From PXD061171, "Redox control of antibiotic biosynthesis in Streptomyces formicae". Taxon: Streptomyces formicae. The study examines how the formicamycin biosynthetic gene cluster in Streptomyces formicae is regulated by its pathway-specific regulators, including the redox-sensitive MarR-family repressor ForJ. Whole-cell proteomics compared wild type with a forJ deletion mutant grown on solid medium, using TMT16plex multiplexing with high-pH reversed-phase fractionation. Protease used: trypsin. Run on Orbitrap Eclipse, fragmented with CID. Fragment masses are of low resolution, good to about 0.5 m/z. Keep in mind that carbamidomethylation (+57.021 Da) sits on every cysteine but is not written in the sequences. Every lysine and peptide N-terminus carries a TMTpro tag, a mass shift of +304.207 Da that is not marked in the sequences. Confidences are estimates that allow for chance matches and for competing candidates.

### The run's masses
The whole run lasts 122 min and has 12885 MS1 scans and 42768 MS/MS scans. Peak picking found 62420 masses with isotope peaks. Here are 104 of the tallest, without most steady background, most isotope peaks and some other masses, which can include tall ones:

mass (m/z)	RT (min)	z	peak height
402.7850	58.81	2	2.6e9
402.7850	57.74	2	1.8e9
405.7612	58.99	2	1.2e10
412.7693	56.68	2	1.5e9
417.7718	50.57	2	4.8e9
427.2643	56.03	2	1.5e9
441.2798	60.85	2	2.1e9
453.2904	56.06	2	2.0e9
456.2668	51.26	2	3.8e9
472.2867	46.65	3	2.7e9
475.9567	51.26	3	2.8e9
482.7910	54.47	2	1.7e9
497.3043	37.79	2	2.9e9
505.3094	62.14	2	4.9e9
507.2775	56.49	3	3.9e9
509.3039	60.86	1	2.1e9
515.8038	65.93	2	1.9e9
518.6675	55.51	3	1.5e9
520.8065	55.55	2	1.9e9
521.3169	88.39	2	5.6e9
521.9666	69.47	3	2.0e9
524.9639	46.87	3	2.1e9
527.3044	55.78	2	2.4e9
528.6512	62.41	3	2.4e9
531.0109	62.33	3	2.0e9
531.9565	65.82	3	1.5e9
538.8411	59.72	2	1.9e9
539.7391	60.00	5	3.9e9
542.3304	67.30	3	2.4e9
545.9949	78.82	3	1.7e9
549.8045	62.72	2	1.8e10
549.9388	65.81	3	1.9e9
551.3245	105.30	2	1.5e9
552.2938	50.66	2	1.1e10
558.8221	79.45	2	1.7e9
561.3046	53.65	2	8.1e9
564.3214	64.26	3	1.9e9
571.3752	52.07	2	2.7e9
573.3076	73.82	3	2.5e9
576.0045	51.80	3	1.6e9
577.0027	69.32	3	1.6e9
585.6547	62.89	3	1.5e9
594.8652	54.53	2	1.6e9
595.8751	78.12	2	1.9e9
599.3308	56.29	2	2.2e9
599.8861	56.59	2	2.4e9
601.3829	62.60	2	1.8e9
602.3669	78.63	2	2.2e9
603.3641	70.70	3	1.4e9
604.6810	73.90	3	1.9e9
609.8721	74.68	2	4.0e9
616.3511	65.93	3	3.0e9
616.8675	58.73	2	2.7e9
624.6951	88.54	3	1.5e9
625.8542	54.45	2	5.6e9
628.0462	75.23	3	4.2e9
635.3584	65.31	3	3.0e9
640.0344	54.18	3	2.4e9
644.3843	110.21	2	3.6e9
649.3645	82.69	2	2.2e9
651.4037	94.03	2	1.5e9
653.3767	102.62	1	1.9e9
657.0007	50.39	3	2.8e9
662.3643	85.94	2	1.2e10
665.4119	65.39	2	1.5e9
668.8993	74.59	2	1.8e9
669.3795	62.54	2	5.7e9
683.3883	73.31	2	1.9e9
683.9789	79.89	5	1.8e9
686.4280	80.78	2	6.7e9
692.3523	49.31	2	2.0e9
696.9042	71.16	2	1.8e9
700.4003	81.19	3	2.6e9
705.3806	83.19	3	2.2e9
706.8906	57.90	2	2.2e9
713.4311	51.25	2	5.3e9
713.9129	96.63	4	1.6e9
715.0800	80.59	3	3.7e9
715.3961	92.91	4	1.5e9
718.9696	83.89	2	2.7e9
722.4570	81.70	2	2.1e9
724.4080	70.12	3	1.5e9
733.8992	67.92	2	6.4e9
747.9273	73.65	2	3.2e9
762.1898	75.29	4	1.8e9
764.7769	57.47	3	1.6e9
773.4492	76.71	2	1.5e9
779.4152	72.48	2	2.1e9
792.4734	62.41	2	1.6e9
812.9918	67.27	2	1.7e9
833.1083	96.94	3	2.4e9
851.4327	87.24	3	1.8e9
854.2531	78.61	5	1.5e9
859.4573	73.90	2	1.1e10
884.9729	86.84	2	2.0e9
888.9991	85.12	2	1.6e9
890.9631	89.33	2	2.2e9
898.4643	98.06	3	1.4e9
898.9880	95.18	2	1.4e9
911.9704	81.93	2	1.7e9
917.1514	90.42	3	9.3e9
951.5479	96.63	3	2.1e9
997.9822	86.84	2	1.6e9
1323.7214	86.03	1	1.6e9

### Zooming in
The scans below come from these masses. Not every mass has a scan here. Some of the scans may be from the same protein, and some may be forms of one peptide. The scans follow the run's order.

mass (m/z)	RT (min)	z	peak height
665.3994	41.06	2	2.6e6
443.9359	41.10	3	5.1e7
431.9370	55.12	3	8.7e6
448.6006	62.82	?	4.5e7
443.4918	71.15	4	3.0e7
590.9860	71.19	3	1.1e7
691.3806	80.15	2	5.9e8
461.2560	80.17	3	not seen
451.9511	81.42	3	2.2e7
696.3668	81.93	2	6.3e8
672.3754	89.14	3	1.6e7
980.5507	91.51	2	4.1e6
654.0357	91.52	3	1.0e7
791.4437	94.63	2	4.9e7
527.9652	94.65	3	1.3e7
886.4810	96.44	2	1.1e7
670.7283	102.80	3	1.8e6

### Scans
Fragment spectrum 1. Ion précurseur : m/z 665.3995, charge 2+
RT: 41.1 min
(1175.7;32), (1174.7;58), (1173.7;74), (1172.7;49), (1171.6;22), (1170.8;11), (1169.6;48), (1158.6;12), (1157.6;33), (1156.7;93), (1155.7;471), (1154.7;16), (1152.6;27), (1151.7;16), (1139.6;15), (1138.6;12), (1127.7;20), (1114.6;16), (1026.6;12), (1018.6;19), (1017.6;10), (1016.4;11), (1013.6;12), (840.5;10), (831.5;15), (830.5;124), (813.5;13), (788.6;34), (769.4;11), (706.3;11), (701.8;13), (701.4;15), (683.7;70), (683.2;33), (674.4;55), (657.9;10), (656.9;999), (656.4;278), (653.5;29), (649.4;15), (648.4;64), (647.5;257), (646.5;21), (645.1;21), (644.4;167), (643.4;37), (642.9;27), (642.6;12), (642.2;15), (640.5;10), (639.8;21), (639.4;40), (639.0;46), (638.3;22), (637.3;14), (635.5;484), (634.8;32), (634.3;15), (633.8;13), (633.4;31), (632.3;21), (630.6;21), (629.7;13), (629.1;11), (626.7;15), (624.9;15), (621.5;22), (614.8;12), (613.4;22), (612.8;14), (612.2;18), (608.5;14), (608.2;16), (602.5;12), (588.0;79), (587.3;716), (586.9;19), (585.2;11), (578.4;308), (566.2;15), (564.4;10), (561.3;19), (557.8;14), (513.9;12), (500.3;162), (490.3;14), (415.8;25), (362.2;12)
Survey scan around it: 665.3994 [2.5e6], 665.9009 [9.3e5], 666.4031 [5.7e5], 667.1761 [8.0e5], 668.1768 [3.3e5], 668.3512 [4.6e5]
ID: GQALRPVER [0.99]
Fragment ions: 1155.7: b8, 578.4: b8++, 500.3: y4, 830.5: b5, 1156.7: b8 isotope, 674.4: b4, 639.4: y5-NH3, 638.3: y5-H2O, 646.5: a4, 1127.7: a8, 831.5: b5 isotope

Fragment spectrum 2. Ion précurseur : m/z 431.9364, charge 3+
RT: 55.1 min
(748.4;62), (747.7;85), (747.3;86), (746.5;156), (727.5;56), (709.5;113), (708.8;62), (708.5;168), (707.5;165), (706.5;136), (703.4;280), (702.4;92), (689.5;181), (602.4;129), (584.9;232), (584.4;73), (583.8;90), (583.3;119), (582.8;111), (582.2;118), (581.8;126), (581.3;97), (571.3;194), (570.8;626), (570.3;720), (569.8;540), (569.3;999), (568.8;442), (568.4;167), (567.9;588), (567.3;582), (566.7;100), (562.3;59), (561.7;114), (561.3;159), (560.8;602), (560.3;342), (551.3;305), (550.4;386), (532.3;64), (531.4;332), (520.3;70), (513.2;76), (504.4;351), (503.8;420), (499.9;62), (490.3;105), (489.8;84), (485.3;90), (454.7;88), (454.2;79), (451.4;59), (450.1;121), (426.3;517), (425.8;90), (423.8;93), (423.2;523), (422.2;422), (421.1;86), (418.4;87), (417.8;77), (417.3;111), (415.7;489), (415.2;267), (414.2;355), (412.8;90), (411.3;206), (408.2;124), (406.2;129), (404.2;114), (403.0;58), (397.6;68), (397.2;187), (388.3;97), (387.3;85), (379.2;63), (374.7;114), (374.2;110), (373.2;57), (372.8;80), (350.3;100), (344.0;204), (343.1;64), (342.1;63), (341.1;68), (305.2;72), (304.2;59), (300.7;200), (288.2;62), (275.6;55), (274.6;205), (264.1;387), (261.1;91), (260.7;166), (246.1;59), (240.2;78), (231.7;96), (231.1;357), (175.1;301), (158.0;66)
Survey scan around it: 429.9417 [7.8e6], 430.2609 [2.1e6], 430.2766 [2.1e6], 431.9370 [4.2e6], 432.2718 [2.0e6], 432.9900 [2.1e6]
ID: RSPVYVLR [0.98]
Fragment ions: 560.8: b7++, 426.3: p-H2O+++, 503.8: b6++, 550.4: y4, 231.1: b1++, 175.1: y1, 746.5: y6, 417.3: y7++, 747.3: y6 isotope, 387.3: y3, 372.8: b4++, 454.2: b5++, 520.3: a2, 158.0: y1-NH3, 288.2: y2

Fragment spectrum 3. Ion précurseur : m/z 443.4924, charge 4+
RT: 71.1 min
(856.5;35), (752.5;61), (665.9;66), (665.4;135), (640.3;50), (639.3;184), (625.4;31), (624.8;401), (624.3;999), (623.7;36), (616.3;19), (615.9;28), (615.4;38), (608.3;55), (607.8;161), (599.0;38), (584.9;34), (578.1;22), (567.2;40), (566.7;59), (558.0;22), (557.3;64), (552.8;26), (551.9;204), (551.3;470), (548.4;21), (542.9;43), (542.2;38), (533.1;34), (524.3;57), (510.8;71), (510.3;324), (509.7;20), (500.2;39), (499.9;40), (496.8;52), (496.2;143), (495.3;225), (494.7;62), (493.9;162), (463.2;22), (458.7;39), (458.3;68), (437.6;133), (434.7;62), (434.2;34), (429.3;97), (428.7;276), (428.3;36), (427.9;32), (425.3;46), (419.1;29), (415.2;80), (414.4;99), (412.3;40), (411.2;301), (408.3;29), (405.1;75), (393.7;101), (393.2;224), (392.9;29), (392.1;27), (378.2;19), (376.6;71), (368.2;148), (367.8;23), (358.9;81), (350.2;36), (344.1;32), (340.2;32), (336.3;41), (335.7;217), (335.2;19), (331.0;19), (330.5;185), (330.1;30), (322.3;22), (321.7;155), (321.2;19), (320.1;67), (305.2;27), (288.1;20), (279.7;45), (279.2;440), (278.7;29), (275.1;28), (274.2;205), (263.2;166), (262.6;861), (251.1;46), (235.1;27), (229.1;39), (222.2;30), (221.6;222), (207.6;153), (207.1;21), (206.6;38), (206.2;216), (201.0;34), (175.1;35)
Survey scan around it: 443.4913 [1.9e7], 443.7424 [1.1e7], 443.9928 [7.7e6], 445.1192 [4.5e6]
ID: HDLDAYLDLHVR [0.99]
Fragment ions: 624.3: b8++, 262.6: y4++, 551.3: y9++, 279.2: b2++, 510.3: b6++, 411.2: y3, 428.7: b5++, 393.2: b4++ or y3-H2O, 221.6: b1++, 335.7: b3++, 206.2: y3++, 274.2: y2, 639.3: y5, 493.9: y8++, 607.8: y10++, 665.4: y11++, 414.4: a1, 557.3: b2, 752.5: y6, 524.3: y4, 640.3: y5 isotope, 412.3: y3 isotope, 175.1: y1, 856.5: b5

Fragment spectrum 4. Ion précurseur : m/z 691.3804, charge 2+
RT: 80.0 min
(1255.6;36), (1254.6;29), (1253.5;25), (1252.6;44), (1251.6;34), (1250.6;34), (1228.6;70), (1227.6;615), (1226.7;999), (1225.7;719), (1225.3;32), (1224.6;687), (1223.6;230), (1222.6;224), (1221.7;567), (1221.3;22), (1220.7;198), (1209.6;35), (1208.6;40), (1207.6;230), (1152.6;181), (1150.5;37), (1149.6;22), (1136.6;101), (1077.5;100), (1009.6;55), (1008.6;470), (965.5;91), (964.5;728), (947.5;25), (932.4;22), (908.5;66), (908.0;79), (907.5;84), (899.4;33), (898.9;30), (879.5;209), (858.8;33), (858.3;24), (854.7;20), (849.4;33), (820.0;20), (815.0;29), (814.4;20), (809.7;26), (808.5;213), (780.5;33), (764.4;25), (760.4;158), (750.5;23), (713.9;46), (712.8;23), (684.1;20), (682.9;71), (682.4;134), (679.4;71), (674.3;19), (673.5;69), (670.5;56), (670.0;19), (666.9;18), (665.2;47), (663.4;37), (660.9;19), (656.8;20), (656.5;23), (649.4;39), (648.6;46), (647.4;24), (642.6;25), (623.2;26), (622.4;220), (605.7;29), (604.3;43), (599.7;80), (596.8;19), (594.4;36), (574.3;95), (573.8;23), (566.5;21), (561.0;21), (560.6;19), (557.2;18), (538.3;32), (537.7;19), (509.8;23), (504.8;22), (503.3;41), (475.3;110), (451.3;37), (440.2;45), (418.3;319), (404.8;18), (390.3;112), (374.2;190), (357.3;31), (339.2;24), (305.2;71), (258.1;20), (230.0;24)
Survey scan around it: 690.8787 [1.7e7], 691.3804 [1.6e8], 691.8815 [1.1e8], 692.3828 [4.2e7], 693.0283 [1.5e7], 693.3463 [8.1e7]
ID: LGFWAEQAR [0.99]
Fragment ions: 964.5: y8, 1008.6: b6, 418.3: b1, 1207.6: b8, 622.4: b3, 808.5: b4, 879.5: b5, 374.2: y3, 760.4: y6, 682.4: p-H2O++, 390.3: a1, 475.3: b2, 1136.6: b7, 574.3: y5, 965.5: y8 isotope, 907.5: y7, 1009.6: b6 isotope, 604.3: b3-H2O, 503.3: y4, 1208.6: b8 isotope, 594.4: a3, 780.5: a4, 809.7: b4 isotope, 623.2: b3 isotope, 947.5: y8-NH3, 557.2: y5-NH3

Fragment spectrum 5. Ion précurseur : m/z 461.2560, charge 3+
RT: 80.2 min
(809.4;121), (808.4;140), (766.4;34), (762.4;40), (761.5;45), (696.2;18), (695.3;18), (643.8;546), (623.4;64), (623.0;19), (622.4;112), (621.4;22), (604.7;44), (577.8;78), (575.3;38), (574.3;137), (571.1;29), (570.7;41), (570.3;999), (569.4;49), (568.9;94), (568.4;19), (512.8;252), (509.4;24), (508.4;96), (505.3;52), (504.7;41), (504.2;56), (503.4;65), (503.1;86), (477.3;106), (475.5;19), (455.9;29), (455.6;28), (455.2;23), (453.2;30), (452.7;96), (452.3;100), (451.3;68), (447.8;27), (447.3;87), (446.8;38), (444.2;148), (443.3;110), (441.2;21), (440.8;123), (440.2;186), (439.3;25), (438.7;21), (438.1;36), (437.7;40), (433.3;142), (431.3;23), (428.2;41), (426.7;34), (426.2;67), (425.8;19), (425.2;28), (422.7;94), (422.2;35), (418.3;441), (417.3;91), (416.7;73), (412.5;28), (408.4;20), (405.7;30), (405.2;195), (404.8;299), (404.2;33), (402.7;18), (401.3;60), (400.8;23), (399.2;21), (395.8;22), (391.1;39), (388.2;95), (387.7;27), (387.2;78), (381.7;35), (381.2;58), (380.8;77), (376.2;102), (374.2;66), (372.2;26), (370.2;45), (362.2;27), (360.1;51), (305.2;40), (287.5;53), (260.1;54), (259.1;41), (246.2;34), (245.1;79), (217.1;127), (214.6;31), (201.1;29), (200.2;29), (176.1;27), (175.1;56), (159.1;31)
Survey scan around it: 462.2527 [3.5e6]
The same neutral mass as scan 4, in a different charge state and at about the same time. The peaks in common include scan 4's b1, b3, b4, y3, y4 and y5.
ID: LGFWAEQAR [0.90]
Fragment ions: 418.3: b1, 404.8: b4++, 440.2: b5++, 808.4: b4, 574.3: y5, 622.4: b3, 568.9: b7++, 447.3: a2, 503.1: y4, 374.2: y3, 175.1: y1, 575.3: y5 isotope, 159.1: imm W

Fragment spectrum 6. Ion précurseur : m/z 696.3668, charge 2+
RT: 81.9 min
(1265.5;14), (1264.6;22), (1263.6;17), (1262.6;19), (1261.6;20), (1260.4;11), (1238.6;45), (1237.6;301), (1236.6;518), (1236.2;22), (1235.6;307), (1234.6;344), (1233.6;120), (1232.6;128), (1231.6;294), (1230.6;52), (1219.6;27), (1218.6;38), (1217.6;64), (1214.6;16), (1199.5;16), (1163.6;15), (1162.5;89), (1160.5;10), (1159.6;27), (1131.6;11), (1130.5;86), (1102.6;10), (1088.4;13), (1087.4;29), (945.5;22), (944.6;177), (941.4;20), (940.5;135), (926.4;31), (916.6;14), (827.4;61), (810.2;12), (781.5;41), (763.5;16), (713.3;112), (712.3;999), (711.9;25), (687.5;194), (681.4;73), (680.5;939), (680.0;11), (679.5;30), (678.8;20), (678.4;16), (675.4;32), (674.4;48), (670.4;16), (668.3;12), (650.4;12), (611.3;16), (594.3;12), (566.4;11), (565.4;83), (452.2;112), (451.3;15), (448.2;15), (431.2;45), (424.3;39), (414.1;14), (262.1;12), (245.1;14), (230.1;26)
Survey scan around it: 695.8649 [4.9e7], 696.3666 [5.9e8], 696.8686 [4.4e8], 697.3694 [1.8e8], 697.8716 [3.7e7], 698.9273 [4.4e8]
ID: FIDTYWSR [0.99]
Fragment ions: 712.3: y5, 680.5: b3, 687.5: p-H2O++, 944.6: b5, 940.5: y7, 713.3: y5 isotope, 452.2: b1, 1130.5: b6, 565.4: b2, 681.4: b3 isotope, 1217.6: b7, 827.4: y6, 431.2: y3-NH3, 781.5: b4, 424.3: a1, 1218.6: b7 isotope, 926.4: b5-H2O, 945.5: b5 isotope, 941.4: y7 isotope, 448.2: y3, 566.4: b2 isotope, 1131.6: b6 isotope

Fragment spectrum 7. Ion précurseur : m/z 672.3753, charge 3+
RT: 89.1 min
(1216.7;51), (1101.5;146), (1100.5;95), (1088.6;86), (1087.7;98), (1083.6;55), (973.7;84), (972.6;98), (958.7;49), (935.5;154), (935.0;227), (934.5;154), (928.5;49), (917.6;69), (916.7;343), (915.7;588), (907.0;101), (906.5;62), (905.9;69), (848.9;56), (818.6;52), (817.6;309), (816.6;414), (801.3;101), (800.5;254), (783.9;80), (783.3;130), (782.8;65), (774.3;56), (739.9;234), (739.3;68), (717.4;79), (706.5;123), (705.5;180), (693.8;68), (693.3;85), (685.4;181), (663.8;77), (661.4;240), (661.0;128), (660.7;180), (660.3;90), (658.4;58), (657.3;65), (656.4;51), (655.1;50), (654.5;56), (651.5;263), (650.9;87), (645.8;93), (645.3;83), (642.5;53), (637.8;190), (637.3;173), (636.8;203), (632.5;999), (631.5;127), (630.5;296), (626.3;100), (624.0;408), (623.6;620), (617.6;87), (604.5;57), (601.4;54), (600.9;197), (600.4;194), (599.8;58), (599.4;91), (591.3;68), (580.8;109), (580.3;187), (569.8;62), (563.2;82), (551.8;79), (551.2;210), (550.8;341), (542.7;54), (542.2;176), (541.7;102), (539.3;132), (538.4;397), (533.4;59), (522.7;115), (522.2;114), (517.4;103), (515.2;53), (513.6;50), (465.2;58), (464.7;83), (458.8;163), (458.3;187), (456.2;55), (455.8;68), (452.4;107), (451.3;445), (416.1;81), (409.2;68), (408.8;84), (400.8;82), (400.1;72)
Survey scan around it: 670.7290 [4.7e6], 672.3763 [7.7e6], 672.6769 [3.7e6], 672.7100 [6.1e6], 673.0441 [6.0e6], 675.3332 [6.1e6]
ID: LVLWVGDQDM[Oxidation]SK [0.99]
Fragment ions: 915.7: b5, 451.3: y1, 816.6: b4, 538.4: y2, 916.7: b5 isotope, 550.8: y7++, 630.5: b3, 800.5: y4, 600.4: y8++, 685.4: y3, 539.3: y2 isotope, 631.5: b3 isotope, 522.2: y6++, 452.4: y1 isotope, 517.4: b2, 801.3: y4 isotope, 972.6: b6, 1087.7: b7, 1100.5: y7, 693.3: y9++, 928.5: y5

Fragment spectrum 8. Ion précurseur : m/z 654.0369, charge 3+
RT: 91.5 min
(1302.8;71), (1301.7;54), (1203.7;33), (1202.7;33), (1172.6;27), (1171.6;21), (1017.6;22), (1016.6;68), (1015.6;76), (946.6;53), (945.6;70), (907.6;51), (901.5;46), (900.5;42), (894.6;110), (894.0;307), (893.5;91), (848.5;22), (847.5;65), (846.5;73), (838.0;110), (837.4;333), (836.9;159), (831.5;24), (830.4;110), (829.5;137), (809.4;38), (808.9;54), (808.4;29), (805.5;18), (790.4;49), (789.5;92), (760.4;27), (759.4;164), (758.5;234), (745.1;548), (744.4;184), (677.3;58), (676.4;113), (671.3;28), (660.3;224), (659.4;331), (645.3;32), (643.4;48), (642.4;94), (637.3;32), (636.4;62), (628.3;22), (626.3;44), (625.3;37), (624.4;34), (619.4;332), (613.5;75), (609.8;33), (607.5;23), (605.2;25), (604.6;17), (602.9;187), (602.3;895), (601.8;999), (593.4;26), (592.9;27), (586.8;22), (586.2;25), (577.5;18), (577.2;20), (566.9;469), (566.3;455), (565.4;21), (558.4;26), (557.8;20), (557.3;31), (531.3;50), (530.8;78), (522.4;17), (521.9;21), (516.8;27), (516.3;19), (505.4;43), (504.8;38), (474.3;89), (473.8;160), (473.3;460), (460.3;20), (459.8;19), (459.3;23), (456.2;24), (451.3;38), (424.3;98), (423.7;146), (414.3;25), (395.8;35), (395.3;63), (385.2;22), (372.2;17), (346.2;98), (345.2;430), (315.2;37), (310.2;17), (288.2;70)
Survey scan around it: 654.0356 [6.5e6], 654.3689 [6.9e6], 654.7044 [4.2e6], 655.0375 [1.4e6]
ID: GAGSVLGVDAAVWQGLR [0.99]
Fragment ions: 601.8: b11++, 473.3: y4, 566.3: b10++, 345.2: y3, 837.4: b15++, 659.4: y5, 758.5: y6, 744.4: b13++, 423.7: b7++, 829.5: y7, 676.4: b5, 642.4: b12-H2O++ or y5-NH3, 789.5: b6, 893.5: b16++, 1015.6: y9, 846.5: b7, 945.6: b8, 288.2: y2, 677.3: b5 isotope, 1301.7: b12, 946.6: b8 isotope, 790.4: b6 isotope, 900.5: y8, 1202.7: b11, 808.4: b14++, 1171.6: y11

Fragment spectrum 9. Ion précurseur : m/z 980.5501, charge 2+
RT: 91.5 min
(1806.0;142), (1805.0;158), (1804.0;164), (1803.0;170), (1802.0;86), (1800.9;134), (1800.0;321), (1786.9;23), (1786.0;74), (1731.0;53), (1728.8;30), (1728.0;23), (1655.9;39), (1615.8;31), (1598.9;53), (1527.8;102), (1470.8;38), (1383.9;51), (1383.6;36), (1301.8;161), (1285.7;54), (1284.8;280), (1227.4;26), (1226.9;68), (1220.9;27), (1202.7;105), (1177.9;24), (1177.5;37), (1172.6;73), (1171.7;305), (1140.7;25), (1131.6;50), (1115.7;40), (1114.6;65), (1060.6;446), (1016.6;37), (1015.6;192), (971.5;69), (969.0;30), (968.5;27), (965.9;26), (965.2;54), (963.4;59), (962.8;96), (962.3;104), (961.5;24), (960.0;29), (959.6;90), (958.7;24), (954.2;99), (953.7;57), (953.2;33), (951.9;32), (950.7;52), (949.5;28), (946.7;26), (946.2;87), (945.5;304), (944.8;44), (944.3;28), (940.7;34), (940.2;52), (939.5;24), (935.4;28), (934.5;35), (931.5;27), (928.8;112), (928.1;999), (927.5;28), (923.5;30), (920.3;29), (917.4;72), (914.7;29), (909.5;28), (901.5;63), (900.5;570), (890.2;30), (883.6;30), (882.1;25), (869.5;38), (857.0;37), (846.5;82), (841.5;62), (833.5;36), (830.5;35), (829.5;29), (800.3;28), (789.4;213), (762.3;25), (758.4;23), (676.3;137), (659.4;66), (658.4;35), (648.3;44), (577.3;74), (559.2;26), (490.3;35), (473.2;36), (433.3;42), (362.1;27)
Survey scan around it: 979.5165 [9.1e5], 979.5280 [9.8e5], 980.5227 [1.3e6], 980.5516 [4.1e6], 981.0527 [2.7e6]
The same neutral mass as scan 8, at another charge and at about the same time. Recurring here: scan 8's b12, y4, y5, y6, y7, y8, y9 and y11.
ID: GAGSVLGVDAAVWQGLR [0.99]
Fragment ions: 900.5: y8, 1060.6: b9, 1171.7: y11, 945.5: b8, 1284.8: y12, 789.4: b6, 1015.6: y9, 1301.8: b12, 676.3: b5, 1202.7: b11, 1527.8: y15, 846.5: b7, 577.3: b4, 1786.0: b16, 1172.6: y11 isotope, 659.4: y5, 1114.6: y10, 901.5: y8 isotope, 1285.7: y12 isotope, 1383.9: y13, 1131.6: b10, 648.3: a5, 433.3: b2, 1115.7: y10 isotope, 1655.9: b15-NH3, 1470.8: y14, 1016.6: y9 isotope, 473.2: y4, 490.3: b3, 658.4: b5-H2O, 1615.8: b14, 883.6: y8-NH3, 829.5: y7, 927.5: b8-H2O, 758.4: y6, 1786.9: b16 isotope

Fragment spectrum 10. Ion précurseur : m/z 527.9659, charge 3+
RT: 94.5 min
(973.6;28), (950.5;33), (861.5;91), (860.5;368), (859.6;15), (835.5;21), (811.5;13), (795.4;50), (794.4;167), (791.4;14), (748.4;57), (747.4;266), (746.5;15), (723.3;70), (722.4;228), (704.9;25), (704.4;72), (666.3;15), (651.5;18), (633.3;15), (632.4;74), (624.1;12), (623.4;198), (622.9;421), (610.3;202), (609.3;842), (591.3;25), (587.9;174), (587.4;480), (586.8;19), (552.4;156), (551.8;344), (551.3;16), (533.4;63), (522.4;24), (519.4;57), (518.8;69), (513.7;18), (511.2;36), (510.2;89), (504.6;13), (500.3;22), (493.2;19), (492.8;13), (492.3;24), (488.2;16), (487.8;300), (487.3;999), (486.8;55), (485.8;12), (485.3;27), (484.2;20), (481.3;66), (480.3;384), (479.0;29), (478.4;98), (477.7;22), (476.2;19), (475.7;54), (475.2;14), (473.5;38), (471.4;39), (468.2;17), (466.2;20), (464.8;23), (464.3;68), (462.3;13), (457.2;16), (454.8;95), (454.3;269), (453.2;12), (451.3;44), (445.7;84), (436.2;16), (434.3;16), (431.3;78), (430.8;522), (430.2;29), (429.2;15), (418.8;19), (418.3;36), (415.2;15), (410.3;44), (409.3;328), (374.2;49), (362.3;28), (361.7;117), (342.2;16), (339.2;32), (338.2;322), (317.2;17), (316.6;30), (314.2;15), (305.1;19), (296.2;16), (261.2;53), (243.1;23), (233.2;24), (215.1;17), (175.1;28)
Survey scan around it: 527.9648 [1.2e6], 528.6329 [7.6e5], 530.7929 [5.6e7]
ID: EVVDLIEAAYR [0.99]
Fragment ions: 487.3: b6++, 609.3: y5, 430.8: b5++, 587.4: b8++, 622.9: b9++, 480.3: y4, 860.5: b5, 551.8: b7++, 409.3: y3, 338.2: y2, 747.4: b4, 722.4: y6, 610.3: y5 isotope, 361.7: y6++, 478.4: b6-H2O++, 861.5: b5 isotope, 632.4: b3, 723.3: y6 isotope, 481.3: y4 isotope, 533.4: b2, 748.4: b4 isotope, 475.7: y8++, 410.3: y3 isotope, 418.3: y7++, 950.5: y8, 973.6: b6, 175.1: y1, 591.3: y5-H2O, 835.5: y7, 633.3: b3 isotope

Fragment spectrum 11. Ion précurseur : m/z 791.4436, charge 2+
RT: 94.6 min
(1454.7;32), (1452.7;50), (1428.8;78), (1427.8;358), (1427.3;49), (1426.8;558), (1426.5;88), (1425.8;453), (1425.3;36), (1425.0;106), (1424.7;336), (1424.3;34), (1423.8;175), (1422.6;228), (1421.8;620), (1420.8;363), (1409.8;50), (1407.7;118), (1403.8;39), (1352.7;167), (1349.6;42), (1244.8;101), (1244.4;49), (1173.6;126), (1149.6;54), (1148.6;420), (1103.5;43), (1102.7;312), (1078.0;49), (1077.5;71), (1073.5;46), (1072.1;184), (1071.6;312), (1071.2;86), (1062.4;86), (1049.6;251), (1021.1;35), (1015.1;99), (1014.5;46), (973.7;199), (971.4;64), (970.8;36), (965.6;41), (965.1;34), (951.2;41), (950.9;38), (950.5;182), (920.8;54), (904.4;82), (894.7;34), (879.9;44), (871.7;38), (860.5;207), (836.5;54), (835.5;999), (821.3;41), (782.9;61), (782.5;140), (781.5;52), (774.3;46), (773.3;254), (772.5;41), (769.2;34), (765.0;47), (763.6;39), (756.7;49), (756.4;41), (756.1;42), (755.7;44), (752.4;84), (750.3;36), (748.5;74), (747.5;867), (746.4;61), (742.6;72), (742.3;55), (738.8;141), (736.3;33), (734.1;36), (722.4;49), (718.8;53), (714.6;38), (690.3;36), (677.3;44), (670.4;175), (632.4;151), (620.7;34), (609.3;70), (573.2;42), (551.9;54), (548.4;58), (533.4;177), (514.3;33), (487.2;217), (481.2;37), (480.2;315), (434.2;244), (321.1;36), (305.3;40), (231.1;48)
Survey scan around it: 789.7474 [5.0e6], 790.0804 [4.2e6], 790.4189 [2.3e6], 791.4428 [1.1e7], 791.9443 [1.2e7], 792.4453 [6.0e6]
Same neutral mass as scan 10, in a different charge state and at about the same time. Recurring here: scan 10's b4, b5, b6, y4, y5, y6, y7 and y8.
ID: EVVDLIEAAYR [0.99]
Fragment ions: 835.5: y7, 747.5: b4, 1148.6: y10, 480.2: y4, 1102.7: b7, 1049.6: y9, 434.2: b1, 860.5: b5, 973.7: b6, 950.5: y8, 533.4: b2, 632.4: b3, 782.5: p-H2O++, 1173.6: b8, 1407.7: b10, 1244.8: b9, 748.5: b4 isotope, 609.3: y5, 1149.6: y10 isotope, 836.5: y7 isotope, 722.4: y6, 1103.5: b7 isotope, 305.3: y5++, 481.2: y4 isotope

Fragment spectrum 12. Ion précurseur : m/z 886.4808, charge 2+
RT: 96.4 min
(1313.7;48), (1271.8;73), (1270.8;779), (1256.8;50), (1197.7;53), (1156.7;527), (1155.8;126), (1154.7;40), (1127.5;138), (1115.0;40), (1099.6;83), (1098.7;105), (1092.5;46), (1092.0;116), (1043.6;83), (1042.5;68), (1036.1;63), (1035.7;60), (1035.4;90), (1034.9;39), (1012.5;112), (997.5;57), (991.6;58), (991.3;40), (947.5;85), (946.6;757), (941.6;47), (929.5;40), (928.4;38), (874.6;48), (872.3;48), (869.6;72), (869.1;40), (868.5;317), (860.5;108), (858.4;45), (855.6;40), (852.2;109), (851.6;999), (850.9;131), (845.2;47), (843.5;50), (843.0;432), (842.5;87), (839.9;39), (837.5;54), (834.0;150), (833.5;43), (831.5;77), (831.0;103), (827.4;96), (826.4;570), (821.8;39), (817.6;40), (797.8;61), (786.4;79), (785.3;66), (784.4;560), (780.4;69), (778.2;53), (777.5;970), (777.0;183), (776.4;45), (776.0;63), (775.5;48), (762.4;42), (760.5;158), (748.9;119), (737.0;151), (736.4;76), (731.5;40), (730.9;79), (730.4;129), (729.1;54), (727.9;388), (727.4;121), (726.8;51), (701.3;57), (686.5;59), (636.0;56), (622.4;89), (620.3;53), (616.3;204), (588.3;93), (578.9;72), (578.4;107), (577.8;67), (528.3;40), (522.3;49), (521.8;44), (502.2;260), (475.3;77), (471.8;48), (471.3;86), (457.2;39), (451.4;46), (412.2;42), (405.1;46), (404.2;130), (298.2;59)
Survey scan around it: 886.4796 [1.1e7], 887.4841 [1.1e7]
ID: VLGSVGEPINPEAW [0.99]
Fragment ions: 1270.8: b10, 946.6: b7, 826.4: y7, 1156.7: b9, 502.2: y4, 616.3: y5, 760.5: b5, 404.2: b1, 1012.5: y9, 827.4: y7 isotope, 947.5: b7 isotope, 1043.6: b8, 1271.8: b10 isotope, 817.6: b6

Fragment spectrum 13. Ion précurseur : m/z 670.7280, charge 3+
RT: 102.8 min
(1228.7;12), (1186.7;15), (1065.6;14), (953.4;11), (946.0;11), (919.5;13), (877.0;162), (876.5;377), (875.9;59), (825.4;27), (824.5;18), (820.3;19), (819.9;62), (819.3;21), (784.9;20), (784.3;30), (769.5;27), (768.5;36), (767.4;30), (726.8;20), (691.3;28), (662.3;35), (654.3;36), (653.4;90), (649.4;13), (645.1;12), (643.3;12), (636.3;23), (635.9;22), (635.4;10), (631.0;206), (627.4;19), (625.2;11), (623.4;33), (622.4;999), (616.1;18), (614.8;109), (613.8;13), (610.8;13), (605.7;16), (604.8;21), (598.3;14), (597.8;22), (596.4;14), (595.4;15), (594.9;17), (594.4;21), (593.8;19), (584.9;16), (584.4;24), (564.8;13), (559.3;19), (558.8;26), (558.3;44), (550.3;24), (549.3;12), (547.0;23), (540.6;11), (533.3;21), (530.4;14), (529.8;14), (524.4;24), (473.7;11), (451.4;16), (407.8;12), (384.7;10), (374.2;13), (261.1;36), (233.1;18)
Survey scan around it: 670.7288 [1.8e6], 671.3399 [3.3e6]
ID: AVLDLELGAGPPLWVR [0.80]; or anything else [0.20]
Fragment ions: 622.4: b10++, 653.4: y5-NH3, 558.3: b8++, 768.5: y14++, 767.4: y6, 597.8: y11++, 533.3: y10++

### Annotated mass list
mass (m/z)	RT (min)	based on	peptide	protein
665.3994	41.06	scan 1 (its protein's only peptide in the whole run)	GQALRPVER	Uncharacterized protein (A0A291Q4L7) (rests on one peptide)
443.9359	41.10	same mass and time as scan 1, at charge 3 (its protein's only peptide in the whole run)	GQALRPVER	Uncharacterized protein (A0A291Q4L7) (rests on one peptide)
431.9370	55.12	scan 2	RSPVYVLR	TraB protein (A0A291Q7A6)
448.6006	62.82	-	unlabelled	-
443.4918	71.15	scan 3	HDLDAYLDLHVR	Chaperone protein HscA (A0A291QHW6)
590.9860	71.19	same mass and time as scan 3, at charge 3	HDLDAYLDLHVR	Chaperone protein HscA (A0A291QHW6)
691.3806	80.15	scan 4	LGFWAEQAR	acsA
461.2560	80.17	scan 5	LGFWAEQAR	acsA
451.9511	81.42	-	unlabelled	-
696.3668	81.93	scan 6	FIDTYWSR	acsA
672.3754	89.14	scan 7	LVLWVGDQDM[Oxidation]SK	TraB protein (A0A291Q7A6)
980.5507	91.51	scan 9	GAGSVLGVDAAVWQGLR	Chaperone protein HscA (A0A291QHW6)
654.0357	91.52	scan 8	GAGSVLGVDAAVWQGLR	Chaperone protein HscA (A0A291QHW6)
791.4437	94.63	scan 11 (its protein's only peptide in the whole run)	EVVDLIEAAYR	Ornithine cyclodeaminase (A0A291QAB3) (rests on one peptide)
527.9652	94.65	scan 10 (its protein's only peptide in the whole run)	EVVDLIEAAYR	Ornithine cyclodeaminase (A0A291QAB3) (rests on one peptide)
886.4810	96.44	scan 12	VLGSVGEPINPEAW	acsA
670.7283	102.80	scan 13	AVLDLELGAGPPLWVR (uncertain)	Chaperone protein HscA (A0A291QHW6), if the peptide is right

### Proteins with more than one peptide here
- Scans 2 and 7: 2 peptides of TraB protein (KY5_2571, A0A291Q7A6). These scans cover residues 138-145 and 349-360 of its 752 residues.
- Scans 3, 8 and 9: 2 peptides of Chaperone protein HscA (KY5_6293c, A0A291QHW6). These scans cover residues 215-231 and 269-280 of its 669 residues. Scan 13 may belong here too.
- Scans 4, 5, 6 and 12: 3 peptides of Acetyl-coenzyme A synthetase (acsA, A0A291QD06). These scans cover residues 41-49, 383-396 and 485-492 of its 652 residues.